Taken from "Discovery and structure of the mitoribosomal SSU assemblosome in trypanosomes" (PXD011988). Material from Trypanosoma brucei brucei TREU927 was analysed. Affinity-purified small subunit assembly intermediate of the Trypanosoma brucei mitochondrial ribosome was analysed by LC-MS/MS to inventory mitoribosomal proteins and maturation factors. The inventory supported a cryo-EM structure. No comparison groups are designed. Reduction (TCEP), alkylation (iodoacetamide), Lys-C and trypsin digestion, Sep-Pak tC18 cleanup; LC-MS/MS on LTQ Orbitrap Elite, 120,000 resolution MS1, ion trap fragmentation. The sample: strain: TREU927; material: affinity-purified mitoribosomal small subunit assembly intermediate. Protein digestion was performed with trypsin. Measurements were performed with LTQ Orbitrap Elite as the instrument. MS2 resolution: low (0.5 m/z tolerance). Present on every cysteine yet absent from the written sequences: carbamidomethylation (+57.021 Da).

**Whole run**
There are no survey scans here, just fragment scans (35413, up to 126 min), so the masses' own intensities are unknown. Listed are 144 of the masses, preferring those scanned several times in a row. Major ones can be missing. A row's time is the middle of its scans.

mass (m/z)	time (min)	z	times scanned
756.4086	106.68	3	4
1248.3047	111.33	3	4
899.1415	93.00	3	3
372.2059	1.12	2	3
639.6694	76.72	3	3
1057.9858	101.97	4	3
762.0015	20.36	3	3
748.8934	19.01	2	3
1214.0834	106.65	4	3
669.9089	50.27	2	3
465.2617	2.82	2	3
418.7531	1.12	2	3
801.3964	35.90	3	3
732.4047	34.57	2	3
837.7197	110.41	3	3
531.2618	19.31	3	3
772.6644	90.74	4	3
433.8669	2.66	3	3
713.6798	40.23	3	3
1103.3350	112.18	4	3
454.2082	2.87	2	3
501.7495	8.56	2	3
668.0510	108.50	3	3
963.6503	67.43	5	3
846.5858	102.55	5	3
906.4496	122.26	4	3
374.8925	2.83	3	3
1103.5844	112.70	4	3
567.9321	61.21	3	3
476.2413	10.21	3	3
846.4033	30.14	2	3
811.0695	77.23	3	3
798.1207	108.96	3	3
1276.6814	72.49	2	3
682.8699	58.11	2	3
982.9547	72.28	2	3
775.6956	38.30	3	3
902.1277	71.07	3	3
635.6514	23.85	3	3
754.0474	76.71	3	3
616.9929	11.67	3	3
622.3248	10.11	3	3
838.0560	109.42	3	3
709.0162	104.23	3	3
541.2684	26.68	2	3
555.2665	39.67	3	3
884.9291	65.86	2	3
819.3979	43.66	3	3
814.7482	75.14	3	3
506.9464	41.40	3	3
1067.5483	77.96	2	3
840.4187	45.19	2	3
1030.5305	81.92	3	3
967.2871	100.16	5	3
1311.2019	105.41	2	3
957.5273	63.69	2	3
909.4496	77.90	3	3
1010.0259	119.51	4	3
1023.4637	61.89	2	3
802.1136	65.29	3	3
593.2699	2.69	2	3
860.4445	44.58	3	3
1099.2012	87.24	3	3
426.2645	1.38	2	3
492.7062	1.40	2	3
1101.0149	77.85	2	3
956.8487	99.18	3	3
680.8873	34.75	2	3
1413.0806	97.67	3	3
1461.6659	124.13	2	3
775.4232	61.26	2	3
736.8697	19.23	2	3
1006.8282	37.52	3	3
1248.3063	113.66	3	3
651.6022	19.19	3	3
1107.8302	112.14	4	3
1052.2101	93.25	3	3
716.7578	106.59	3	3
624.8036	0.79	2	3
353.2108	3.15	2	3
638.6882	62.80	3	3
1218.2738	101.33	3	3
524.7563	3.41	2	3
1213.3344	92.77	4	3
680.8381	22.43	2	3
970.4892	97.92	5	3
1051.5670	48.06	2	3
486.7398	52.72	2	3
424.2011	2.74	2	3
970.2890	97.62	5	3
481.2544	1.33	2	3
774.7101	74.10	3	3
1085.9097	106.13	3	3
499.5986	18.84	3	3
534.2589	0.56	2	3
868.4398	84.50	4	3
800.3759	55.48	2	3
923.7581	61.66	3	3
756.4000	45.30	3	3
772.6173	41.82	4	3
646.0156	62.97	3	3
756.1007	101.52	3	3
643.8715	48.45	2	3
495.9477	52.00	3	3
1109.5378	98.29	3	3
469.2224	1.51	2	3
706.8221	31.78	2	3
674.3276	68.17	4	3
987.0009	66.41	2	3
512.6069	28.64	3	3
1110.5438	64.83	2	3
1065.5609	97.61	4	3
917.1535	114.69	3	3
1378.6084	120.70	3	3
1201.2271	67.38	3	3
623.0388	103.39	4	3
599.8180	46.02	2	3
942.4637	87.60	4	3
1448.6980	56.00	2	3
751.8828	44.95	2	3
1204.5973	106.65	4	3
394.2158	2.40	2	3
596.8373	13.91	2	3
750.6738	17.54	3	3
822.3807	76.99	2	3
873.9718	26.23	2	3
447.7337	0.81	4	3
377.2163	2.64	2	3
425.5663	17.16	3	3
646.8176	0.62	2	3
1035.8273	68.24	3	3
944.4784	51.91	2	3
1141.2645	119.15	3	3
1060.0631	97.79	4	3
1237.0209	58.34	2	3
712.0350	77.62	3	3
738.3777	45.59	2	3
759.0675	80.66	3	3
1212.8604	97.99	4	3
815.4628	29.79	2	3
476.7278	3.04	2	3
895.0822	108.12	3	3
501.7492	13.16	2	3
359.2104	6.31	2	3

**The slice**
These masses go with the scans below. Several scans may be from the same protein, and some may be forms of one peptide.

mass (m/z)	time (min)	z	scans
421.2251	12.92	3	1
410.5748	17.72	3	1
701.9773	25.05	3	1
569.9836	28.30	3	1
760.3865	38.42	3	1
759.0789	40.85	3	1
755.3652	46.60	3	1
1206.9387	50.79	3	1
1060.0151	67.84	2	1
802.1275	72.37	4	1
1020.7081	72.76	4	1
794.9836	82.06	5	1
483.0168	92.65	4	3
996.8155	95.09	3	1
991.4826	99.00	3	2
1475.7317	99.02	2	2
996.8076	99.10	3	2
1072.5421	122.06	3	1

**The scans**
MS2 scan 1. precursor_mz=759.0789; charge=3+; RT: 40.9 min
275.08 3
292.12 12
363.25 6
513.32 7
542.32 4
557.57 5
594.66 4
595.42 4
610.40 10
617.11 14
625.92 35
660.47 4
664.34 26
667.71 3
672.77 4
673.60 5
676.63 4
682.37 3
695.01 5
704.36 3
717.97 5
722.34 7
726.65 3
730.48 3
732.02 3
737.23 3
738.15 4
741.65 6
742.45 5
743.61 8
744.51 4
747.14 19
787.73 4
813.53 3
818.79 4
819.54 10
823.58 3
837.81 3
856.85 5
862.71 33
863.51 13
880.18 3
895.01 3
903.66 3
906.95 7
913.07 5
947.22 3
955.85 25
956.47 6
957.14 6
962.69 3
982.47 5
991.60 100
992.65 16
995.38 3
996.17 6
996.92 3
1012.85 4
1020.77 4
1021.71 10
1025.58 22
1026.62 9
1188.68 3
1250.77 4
Peak identities:
  625.92 y11²⁺ or b11²⁺
  1025.58 y9 or b9
  617.11 b11-H2O²⁺ or y11-H2O²⁺
  292.12 b5-H2O²⁺
  722.34 y6
  913.07 b17²⁺
  704.36 y6-H2O
  682.37 y12²⁺
  823.58 y7
Call: NHHVLTPLLPQTTTGTLEFR [99%]

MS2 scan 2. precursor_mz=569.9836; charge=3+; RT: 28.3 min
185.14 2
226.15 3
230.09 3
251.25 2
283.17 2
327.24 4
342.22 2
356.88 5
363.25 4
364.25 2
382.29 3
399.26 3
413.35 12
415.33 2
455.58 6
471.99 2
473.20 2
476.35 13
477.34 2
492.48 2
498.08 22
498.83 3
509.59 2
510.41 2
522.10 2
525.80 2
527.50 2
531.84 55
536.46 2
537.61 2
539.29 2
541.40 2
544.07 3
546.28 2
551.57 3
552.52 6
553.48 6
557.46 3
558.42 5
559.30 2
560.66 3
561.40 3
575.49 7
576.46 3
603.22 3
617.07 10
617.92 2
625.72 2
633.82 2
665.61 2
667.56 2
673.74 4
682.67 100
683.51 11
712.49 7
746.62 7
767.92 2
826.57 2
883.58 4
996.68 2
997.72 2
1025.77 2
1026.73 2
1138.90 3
Peak identities:
  682.67 y12²⁺
  531.84 y14³⁺
  498.08 y13³⁺
  476.35 y4
  413.35 y7²⁺
  617.07 b11²⁺
  746.62 y13²⁺
  575.49 y5
  712.49 y6
  356.88 y6²⁺
  883.58 b8
  327.24 b3-H2O
  363.25 y3
  576.46 y5 M+1
  557.46 y5-H2O
  498.83 b9²⁺
  477.34 y4 M+1
  996.68 b9
  997.72 b9 M+1
Call: DTKPQLAELHVLSTR [99%]

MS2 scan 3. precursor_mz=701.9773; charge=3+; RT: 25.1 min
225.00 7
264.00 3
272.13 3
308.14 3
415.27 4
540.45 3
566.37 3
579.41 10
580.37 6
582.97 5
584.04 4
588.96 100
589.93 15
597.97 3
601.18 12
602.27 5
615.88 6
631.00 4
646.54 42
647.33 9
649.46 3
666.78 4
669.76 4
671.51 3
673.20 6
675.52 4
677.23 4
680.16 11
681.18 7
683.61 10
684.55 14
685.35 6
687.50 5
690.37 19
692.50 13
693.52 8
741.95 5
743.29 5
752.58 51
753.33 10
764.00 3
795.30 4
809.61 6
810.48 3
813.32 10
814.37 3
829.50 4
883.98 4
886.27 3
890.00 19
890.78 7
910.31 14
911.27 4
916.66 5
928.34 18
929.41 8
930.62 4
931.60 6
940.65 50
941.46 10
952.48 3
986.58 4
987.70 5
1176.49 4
Peak identities:
  588.96 y9²⁺
  752.58 y12²⁺
  940.65 y15²⁺
  646.54 y10²⁺
  890.00 y14²⁺
  928.34 b8
  910.31 b8-H2O
  692.50 y5
  601.18 b5
  680.16 b6-H2O
  579.41 y4
  813.32 b7
  929.41 b8 M+1
  225.00 b2
  602.27 b5 M+1
  916.66 y7
  911.27 b8-H2O M+1
  795.30 b7-H2O
  883.98 b15²⁺
  829.50 y6
  308.14 b3-H2O
  814.37 b7 M+1
Call: SHTCDPDDPYSHIQIYR [99%]

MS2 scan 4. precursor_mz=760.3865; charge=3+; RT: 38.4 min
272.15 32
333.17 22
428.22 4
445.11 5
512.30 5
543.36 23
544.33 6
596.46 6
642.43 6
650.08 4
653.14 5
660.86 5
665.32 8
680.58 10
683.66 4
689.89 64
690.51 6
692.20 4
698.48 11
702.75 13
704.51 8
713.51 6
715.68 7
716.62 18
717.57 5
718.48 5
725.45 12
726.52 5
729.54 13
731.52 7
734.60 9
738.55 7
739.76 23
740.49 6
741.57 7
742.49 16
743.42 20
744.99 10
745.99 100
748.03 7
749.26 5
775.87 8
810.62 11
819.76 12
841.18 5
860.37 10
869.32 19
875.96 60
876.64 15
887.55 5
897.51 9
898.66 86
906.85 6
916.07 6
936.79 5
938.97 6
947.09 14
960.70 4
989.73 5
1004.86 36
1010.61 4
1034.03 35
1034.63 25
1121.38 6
Peak identities:
  689.89 y20³⁺
  1004.86 b20²⁺
  1034.03 y20²⁺
  272.15 y2
  543.36 y5
  869.32 b17²⁺
  876.64 y8
  947.09 b19²⁺
  702.75 b14²⁺
  729.54 y7
  819.76 b16²⁺
  810.62 b16-H2O²⁺
  897.51 b18²⁺ or y17-H2O²⁺
  775.87 b15²⁺
  741.57 b8-H2O
  642.43 y6
  544.33 y5 M+1
  989.73 y9
Call: LVPSAPHGNNSSELFSVGVDPR [99%]

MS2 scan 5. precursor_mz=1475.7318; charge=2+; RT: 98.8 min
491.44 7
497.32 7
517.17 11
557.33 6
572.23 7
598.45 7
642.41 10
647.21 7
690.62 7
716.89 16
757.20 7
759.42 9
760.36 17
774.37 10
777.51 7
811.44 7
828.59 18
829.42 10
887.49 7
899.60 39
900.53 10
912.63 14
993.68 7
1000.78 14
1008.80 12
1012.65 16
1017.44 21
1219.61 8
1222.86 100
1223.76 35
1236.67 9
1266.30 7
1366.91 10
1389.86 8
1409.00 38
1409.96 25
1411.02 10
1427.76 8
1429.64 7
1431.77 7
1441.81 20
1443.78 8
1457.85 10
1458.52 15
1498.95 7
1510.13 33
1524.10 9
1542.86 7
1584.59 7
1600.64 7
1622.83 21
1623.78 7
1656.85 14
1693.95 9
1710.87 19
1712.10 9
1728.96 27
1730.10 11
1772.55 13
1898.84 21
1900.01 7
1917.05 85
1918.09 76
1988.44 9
Peak identities:
  1222.86 y12
  1917.05 y17
  1918.09 y17 M+1
  899.60 y9
  1409.00 y13
  1223.76 y12 M+1
  1510.13 y14
  1728.96 b14
  1409.96 y13 M+1
  1017.44 b9-NH3
  1441.81 b12
  1710.87 b14-H2O
  828.59 y8
  760.36 b7-NH3
  1012.65 y10
  1656.85 y15
  1730.10 b14 M+1
  900.53 y9 M+1
  642.41 y6
  829.42 y8 M+1
  759.42 b7-H2O
  811.44 y8-NH3
  777.51 b7
  887.49 b8-H2O
  647.21 b6-NH3
  1542.86 b13
Call: SALMFNLQEPYFTWPLIAADGGYAFK [90%]

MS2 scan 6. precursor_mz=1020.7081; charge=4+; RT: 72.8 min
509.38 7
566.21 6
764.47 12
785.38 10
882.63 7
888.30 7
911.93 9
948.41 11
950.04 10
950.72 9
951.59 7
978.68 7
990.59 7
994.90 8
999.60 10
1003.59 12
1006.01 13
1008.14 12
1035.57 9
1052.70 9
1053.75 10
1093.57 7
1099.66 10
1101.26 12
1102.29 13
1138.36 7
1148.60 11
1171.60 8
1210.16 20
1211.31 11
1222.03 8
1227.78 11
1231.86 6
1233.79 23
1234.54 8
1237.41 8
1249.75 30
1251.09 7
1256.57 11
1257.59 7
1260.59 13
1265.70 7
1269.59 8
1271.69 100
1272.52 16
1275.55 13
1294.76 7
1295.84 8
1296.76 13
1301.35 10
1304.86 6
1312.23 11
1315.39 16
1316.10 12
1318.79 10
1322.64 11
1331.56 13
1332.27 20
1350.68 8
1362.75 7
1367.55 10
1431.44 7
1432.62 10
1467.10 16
Peak identities: none
Call: no peptide assigned

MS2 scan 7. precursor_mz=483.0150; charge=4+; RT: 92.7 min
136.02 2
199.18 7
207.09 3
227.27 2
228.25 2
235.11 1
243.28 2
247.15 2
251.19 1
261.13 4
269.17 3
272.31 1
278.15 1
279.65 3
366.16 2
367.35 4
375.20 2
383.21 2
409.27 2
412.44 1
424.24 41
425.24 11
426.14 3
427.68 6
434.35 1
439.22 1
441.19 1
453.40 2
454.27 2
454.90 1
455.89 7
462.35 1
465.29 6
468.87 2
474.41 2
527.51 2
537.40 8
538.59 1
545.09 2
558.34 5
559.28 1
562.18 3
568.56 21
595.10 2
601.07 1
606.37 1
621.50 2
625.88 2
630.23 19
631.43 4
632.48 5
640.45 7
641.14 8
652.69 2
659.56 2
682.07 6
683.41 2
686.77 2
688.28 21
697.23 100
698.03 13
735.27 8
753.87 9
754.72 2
Peak identities:
  697.23 b13²⁺
  424.24 y3
  688.28 b13-H2O²⁺ or b13-NH3²⁺
  630.23 y11²⁺
  425.24 y3 M+1
  753.87 b14²⁺
  735.27 y13²⁺
  537.40 y4
  199.18 a2
  640.45 b12²⁺
  558.34 b5
  261.13 y2
  227.27 b2
  538.59 y4 M+1
  559.28 b5 M+1
Call: LIAYPIAVEALSLIYNK plus a calcium ion in place of two protons (+37.947 Da), site not determined [90%]

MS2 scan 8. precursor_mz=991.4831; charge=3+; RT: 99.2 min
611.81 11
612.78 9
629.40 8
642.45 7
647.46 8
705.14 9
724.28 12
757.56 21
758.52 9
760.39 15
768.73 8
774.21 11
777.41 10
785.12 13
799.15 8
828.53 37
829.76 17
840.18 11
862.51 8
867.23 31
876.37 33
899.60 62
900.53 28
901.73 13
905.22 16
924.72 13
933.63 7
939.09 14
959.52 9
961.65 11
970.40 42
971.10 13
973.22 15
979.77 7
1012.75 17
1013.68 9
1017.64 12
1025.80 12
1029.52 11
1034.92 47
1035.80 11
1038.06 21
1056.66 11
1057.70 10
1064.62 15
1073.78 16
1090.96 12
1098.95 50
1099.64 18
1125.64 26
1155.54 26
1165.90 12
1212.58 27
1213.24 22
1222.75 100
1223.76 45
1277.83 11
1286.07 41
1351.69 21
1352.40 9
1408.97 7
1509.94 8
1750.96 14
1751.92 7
Against scan 5, this peptide measures about 21.98 Da heavier. The peaks in common include that scan's b7, y6, y8, y9, y10, y12, y13 and y14. Moved by the same mass: that scan's b14 to 1750.96.
Peak identities:
  1222.75 y12
  899.60 y9
  1098.95 y19²⁺
  1034.92 y18²⁺
  1223.76 y12 M+1
  1286.07 y22²⁺
  828.53 y8
  876.37 b14²⁺
  867.23 b14-H2O²⁺
  900.53 y9 M+1
  1212.58 y21²⁺
  1125.64 y11
  1155.54 y20²⁺
  757.56 y7
  1099.64 b19-H2O²⁺
  1012.75 y10
  1750.96 b14
  924.72 b15²⁺
  1025.80 y18-H2O²⁺
  1056.66 b9
  774.21 b13-H2O²⁺
  777.41 b7
  758.52 y7 M+1
  705.14 y13²⁺
  1013.68 y10 M+1
  647.46 b6-NH3
  1509.94 y14
  1408.97 y13
  642.45 y6
  1751.92 b14 M+1
Call: SALMFNLQEPYFTWPLIAADGGYAFK and a sodium ion in place of a proton (+21.982 Da), position not fixed by the fragments [90%]

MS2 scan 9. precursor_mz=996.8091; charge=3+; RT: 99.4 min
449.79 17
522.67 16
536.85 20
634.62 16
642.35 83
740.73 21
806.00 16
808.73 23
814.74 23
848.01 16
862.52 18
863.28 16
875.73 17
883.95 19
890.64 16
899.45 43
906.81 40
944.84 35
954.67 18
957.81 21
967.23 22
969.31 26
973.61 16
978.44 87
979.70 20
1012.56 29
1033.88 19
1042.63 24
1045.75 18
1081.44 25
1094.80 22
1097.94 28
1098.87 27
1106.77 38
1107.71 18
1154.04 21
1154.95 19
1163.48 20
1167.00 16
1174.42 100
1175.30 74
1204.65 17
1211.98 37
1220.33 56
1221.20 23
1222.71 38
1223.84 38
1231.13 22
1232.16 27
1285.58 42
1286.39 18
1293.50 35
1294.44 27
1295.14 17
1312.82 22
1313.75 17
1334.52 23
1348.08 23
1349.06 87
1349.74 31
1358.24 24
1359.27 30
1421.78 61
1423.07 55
Peak identities: none
Call: no peptide assigned

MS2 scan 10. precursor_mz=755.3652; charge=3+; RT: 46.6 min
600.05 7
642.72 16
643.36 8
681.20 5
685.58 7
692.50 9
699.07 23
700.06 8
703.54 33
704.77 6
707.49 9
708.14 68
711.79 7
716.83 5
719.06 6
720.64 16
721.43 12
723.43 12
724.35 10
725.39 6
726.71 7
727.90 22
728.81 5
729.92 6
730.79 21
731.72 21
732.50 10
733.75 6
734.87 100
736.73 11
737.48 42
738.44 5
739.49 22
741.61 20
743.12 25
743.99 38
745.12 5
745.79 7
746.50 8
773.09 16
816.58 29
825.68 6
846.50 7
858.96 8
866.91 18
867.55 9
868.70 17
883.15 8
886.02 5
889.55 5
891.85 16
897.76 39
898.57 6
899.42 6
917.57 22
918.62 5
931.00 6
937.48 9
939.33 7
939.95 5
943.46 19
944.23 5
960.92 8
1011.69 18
Peak identities:
  816.58 y14²⁺
  917.57 y16²⁺
  866.91 y15²⁺
  1011.69 y18²⁺
  773.09 y13²⁺
  642.72 y11²⁺
  937.48 y8
Call: ELTSTTSFLPHLQEDSAMTR [75%] / something else [25%]

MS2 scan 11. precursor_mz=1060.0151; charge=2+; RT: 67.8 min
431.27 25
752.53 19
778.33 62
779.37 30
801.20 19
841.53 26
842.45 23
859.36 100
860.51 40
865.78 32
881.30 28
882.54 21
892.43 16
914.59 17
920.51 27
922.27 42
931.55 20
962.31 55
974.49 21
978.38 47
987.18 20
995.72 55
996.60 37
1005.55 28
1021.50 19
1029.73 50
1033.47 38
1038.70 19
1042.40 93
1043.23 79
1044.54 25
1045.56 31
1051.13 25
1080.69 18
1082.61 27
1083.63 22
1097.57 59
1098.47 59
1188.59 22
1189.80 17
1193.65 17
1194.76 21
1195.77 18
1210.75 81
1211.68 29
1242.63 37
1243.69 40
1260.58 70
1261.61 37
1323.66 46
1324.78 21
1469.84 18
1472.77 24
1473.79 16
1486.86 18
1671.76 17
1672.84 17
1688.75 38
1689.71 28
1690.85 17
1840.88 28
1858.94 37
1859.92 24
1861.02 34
Peak identities: none
Call: unassigned

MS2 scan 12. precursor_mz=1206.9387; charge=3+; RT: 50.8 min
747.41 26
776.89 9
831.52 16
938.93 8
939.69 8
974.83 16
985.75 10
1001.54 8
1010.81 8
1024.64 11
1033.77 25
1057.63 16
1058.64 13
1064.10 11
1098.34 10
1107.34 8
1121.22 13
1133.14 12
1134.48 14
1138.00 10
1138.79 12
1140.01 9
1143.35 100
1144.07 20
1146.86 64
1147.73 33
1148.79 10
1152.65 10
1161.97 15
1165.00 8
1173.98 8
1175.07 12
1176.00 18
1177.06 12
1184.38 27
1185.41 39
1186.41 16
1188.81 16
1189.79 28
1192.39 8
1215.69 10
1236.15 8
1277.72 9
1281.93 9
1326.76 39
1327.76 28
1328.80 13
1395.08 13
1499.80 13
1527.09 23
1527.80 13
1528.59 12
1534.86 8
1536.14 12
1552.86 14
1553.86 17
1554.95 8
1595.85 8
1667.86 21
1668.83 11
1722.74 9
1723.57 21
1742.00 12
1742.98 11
Peak identities:
  1146.86 b21²⁺
  1326.76 y11
  1327.76 y11 M+1
  1176.00 b22²⁺
  1553.86 b13 M+1
  831.52 y6
  1057.63 y8
  1552.86 b13
  1058.64 y8 M+1
  1395.08 b26²⁺
  1742.00 y16
  1742.98 y16 M+1
  985.75 y18²⁺
  1281.93 b24²⁺
  1277.72 b11
  776.89 b13²⁺
  939.69 b16²⁺
  1001.54 b9-H2O or b18-H2O²⁺
  1236.15 y22²⁺
  1595.85 y28²⁺
  1173.98 y31³⁺
  1534.86 b13-H2O
  1010.81 b18²⁺
Call: VTVEHPDKLEEKFPQ(deam)VAATGDGPDIIFWAHDR [35%] / VTVEHPDKLEEKFPQVAATGDGPDIIFWAHDR with an M+1 precursor [20%] / something else [45%]
Deamidation and a 13C precursor both add about 1 Da.

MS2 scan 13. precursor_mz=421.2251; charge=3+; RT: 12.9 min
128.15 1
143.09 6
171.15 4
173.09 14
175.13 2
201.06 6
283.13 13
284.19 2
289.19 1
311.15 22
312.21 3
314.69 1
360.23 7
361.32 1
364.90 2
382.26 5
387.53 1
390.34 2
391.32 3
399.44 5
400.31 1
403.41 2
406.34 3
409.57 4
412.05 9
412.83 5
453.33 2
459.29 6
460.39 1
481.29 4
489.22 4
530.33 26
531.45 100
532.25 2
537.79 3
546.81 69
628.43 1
Peak identities: none
Call: none found

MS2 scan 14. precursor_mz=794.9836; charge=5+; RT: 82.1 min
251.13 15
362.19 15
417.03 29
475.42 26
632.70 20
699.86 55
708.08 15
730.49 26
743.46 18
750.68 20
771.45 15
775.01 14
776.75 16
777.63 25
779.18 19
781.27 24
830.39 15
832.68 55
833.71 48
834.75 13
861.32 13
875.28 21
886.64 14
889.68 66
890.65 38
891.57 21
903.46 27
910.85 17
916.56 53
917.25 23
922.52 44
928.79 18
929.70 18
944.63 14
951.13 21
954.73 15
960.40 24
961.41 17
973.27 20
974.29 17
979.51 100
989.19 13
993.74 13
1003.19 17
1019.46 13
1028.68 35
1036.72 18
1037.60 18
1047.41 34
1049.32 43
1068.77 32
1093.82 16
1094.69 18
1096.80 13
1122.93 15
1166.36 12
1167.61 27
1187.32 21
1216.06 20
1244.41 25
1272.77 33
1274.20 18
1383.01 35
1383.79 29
Peak identities: none
Call: no peptide assigned

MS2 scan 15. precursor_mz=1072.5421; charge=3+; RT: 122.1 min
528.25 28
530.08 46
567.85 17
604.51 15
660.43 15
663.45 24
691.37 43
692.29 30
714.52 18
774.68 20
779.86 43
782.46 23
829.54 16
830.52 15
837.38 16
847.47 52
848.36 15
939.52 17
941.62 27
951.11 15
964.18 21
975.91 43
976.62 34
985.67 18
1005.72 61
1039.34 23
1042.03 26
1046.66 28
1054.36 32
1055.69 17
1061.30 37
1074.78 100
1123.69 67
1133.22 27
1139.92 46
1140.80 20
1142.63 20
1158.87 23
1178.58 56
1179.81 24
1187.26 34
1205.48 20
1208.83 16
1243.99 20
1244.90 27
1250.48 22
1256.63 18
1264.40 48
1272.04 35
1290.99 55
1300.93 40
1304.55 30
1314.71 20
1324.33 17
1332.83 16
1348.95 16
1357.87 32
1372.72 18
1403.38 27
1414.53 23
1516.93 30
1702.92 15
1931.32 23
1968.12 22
Peak identities: none
Call: unassigned

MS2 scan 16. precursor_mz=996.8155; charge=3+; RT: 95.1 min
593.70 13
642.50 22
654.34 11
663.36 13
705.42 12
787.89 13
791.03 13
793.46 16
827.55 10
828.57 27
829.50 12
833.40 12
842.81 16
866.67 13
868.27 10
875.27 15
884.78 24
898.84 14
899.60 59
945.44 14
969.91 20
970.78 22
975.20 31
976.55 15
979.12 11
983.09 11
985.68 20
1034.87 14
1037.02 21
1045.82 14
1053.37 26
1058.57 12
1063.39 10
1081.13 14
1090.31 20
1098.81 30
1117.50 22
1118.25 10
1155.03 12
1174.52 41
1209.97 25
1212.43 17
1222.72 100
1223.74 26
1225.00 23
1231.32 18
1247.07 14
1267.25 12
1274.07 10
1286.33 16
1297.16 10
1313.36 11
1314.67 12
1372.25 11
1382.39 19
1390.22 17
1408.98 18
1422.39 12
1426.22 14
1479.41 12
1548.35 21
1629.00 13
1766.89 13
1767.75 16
Peak identities:
  1222.72 y12
  899.60 y9
  1174.52 b20²⁺
  1098.81 y19²⁺
  828.57 y8
  1223.74 y12 M+1
  642.50 y6
  1231.32 b22²⁺
  1408.98 y13
  1212.43 y21²⁺
  793.46 b7
  1767.75 b14 M+1
  875.27 b14-H2O²⁺
  1045.82 b17²⁺
  1034.87 y18²⁺
  1081.13 b18²⁺
  1766.89 b14
  791.03 b13²⁺
  829.50 y8 M+1
Call: SALM(ox)FNLQEPYFTWPLIAADGGYAFK, carrying a sodium ion in place of a proton (+21.982 Da) at an undetermined site [40%] / something else [60%]

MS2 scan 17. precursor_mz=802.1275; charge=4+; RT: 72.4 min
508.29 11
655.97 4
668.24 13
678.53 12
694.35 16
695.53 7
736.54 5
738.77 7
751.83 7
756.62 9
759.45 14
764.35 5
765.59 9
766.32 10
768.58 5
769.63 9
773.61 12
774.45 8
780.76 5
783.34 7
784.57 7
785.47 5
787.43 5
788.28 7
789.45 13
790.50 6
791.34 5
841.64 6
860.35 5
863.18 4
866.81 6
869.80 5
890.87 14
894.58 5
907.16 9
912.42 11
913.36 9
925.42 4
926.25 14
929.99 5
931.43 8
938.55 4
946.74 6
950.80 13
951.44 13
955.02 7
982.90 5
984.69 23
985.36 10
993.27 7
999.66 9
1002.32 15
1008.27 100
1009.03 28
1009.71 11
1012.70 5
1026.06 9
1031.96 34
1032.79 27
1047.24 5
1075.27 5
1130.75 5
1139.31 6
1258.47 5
Peak identities:
  1008.27 y26³⁺
  1031.96 y27³⁺
  694.35 y5
  926.25 b17²⁺
  950.80 y24³⁺
  951.44 b9-NH3
  678.53 y11²⁺
  912.42 y7
  508.29 y4
  999.66 y8
  695.53 y5 M+1
  1258.47 y10
Call: IAATMENAQKGEIMPNIPQMSAFWYAVR, carrying a calcium ion in place of two protons (+37.947 Da) at an undetermined site [90%]

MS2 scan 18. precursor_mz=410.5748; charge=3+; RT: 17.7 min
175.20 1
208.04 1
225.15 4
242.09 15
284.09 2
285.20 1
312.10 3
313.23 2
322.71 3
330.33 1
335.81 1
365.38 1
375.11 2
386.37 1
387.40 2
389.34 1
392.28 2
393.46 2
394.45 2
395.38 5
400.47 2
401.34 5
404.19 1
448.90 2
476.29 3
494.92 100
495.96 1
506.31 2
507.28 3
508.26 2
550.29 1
Peak identities:
  494.92 y9²⁺
  242.09 b2
  225.15 b2-NH3
  506.31 b5-NH3
  392.28 b4-H2O
Call: IQPALAHLPNR [65%] / something else [35%]

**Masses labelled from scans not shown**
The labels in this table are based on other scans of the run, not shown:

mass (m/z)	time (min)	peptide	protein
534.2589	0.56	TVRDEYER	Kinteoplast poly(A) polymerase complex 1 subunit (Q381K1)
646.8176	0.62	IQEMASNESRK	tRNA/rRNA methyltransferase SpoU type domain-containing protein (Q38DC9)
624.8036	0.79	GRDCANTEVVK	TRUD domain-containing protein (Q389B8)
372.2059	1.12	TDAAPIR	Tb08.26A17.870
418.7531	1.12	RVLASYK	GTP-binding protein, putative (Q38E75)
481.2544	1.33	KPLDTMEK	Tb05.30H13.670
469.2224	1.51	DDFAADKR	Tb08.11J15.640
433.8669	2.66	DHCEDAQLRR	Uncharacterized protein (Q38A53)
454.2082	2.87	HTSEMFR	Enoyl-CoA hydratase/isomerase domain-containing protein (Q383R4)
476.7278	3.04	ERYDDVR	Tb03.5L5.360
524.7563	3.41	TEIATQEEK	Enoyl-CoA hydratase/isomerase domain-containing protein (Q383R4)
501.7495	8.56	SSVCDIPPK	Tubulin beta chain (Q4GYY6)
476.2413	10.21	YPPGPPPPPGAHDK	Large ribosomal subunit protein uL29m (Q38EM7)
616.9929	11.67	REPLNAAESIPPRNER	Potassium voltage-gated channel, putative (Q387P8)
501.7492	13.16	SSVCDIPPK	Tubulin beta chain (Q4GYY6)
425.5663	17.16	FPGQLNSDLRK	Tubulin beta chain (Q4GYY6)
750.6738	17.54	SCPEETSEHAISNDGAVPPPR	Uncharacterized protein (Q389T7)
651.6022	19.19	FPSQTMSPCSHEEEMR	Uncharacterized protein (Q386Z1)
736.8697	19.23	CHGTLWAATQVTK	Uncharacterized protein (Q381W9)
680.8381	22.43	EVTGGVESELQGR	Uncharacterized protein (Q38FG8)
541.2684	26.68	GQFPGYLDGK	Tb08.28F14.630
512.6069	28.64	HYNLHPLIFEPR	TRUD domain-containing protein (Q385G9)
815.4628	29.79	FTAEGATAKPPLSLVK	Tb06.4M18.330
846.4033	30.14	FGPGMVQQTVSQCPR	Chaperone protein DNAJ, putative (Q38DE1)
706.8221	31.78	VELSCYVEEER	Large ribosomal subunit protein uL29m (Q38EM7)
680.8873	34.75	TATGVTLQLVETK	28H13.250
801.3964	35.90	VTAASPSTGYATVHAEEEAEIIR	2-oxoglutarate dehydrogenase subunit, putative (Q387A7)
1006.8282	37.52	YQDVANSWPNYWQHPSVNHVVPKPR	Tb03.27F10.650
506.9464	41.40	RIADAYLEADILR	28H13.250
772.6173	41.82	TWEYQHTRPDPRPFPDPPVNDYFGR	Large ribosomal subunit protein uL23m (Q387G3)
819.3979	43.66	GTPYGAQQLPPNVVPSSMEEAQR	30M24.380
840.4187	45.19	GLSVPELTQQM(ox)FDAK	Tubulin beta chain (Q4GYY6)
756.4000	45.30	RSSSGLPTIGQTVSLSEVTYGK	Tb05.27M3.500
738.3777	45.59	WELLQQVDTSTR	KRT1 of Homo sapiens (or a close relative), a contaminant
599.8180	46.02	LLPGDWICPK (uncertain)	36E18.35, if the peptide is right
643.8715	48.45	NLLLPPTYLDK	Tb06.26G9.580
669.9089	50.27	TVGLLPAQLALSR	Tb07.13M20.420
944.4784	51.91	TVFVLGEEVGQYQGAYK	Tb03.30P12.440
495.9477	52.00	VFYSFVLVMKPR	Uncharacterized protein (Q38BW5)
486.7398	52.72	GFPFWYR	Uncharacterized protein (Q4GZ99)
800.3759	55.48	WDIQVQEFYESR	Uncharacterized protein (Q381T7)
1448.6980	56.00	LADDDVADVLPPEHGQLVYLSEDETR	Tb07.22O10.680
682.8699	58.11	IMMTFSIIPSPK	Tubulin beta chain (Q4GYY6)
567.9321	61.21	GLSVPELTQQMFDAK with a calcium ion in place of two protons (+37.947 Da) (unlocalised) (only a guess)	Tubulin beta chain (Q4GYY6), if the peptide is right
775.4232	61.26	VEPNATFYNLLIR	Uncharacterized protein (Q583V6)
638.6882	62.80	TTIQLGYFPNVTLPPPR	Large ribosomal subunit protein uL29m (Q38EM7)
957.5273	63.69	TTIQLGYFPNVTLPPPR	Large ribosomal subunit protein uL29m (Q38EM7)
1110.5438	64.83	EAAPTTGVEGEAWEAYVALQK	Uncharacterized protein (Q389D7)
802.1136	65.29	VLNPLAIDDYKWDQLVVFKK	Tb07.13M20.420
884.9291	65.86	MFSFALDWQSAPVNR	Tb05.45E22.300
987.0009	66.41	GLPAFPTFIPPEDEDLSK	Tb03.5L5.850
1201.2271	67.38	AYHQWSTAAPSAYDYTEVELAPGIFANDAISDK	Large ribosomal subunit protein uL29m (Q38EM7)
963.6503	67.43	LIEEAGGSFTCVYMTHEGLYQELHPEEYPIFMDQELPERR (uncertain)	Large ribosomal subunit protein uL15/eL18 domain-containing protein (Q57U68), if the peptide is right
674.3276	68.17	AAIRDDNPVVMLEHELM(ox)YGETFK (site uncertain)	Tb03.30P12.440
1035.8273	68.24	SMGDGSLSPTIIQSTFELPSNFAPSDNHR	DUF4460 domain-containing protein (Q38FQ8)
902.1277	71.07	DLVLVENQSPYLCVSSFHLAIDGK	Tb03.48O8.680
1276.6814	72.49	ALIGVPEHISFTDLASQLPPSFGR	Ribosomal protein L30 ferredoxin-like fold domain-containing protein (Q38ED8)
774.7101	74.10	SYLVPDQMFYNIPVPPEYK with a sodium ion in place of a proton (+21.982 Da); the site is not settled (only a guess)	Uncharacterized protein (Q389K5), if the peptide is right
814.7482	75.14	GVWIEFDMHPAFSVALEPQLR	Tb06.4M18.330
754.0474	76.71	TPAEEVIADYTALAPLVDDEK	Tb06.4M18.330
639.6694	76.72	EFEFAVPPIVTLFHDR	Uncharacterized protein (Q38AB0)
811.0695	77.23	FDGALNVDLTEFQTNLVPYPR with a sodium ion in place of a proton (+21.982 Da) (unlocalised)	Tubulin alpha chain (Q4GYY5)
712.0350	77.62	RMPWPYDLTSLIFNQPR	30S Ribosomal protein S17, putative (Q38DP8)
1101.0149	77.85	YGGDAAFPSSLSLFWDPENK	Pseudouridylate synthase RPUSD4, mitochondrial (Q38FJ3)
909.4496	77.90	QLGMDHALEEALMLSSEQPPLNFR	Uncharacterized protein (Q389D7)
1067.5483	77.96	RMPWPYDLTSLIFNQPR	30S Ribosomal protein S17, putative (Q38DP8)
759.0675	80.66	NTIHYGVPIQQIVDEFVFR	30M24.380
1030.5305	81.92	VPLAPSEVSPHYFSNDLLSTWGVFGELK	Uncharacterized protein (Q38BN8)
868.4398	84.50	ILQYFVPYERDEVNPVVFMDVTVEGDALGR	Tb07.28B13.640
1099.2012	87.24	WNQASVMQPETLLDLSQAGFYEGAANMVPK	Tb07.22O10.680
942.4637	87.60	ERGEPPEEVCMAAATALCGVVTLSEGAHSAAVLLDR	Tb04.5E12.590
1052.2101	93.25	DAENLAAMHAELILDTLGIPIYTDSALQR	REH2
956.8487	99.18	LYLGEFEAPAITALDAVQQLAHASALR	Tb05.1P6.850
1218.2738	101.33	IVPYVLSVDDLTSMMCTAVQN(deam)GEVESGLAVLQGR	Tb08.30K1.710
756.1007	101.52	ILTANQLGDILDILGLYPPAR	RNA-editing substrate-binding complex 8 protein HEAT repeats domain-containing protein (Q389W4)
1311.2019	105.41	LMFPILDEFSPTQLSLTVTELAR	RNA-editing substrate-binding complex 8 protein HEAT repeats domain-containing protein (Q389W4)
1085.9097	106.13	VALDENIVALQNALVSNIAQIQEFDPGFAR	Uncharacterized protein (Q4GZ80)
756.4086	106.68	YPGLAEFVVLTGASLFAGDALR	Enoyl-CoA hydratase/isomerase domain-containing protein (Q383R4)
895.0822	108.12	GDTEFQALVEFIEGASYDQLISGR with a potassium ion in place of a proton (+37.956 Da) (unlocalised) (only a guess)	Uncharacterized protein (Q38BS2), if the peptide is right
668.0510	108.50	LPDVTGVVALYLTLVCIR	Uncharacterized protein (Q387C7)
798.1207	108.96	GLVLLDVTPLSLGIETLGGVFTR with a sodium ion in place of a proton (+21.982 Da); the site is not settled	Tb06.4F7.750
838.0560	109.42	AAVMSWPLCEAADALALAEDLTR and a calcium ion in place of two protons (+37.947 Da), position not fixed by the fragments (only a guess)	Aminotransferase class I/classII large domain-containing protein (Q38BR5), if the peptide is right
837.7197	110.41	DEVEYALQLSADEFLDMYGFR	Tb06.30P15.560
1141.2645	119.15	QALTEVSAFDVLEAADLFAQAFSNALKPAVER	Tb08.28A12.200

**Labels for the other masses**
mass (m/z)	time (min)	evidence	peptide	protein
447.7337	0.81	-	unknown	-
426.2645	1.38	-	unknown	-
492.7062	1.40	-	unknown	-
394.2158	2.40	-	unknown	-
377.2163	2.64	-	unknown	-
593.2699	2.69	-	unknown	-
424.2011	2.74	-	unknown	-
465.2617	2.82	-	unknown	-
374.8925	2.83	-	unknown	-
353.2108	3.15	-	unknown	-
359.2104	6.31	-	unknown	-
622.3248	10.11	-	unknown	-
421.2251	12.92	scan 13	unknown	-
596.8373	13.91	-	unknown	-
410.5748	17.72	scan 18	IQPALAHLPNR (uncertain)	NADH dehydrogenase (Q38A31), if the peptide is right
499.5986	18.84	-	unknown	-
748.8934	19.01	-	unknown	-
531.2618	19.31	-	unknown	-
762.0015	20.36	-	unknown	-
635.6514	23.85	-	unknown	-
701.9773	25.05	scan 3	SHTCDPDDPYSHIQIYR	RNA editing complex protein MP61 (Q38B60)
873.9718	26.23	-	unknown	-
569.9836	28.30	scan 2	DTKPQLAELHVLSTR	NADH dehydrogenase (Q38A31)
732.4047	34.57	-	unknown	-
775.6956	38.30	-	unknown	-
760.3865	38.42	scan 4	LVPSAPHGNNSSELFSVGVDPR	RNA editing complex protein MP61 (Q38B60)
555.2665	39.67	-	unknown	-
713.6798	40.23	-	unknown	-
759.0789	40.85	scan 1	NHHVLTPLLPQTTTGTLEFR	NADH dehydrogenase (Q38A31)
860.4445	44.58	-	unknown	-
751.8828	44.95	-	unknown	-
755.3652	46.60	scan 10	ELTSTTSFLPHLQEDSAMTR (uncertain)	RNA editing complex protein MP61 (Q38B60), if the peptide is right
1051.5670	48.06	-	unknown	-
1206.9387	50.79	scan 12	VTVEHPDKLEEKFPQ(deam)VAATGDGPDIIFWAHDR (only a guess)	malE, if the peptide is right
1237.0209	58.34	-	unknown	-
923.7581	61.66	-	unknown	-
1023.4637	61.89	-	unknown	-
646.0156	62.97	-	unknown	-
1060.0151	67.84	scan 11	unknown	-
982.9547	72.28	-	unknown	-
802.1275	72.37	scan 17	IAATMENAQKGEIMPNIPQMSAFWYAVR with a calcium ion in place of two protons (+37.947 Da); the site is not settled	malE
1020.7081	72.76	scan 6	unknown	-
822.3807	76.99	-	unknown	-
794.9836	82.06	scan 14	unknown	-
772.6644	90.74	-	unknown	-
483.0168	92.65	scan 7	LIAYPIAVEALSLIYNK and a calcium ion in place of two protons (+37.947 Da), position not fixed by the fragments	malE
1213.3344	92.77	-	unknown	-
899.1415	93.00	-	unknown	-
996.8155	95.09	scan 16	SALM(ox)FNLQEPYFTWPLIAADGGYAFK + a sodium ion in place of a proton (+21.982 Da) (site open) (only a guess)	malE, if the peptide is right
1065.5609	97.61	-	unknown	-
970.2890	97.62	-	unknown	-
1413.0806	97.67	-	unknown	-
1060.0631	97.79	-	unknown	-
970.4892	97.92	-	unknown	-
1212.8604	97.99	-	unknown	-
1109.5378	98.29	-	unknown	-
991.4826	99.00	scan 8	SALMFNLQEPYFTWPLIAADGGYAFK with a sodium ion in place of a proton (+21.982 Da) (unlocalised)	malE
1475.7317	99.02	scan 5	SALMFNLQEPYFTWPLIAADGGYAFK	malE
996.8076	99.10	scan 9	unknown	-
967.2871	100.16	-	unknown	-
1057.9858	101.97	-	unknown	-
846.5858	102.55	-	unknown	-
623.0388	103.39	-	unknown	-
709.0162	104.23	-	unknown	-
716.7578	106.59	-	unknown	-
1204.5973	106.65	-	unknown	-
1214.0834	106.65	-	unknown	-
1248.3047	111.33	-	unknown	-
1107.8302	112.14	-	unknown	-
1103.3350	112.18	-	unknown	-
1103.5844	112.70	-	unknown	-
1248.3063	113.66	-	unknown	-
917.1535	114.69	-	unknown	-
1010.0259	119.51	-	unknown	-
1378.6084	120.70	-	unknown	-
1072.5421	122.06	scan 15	unknown	-
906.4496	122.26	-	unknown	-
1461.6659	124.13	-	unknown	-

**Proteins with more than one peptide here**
- Scans 1 and 2: 2 peptides of NADH dehydrogenase (Tb10.6k15.0960, Q38A31). These scans cover residues 28-62 of its 491 residues. Scan 18 may belong here too.
- Scans 3 and 4: 2 peptides of RNA editing complex protein MP61 (Tb10.70.1580, Q38B60). These scans cover residues 49-87 of its 538 residues. Scan 10 may belong here too.
- Scans 5, 7, 8 and 17: 3 peptides of Maltose/maltodextrin-binding periplasmic protein (malE, P0AEX9, Escherichia coli). These scans cover residues 129-145, 171-196 and 343-370 of its 396 residues. Scans 12 and 16 may belong here too.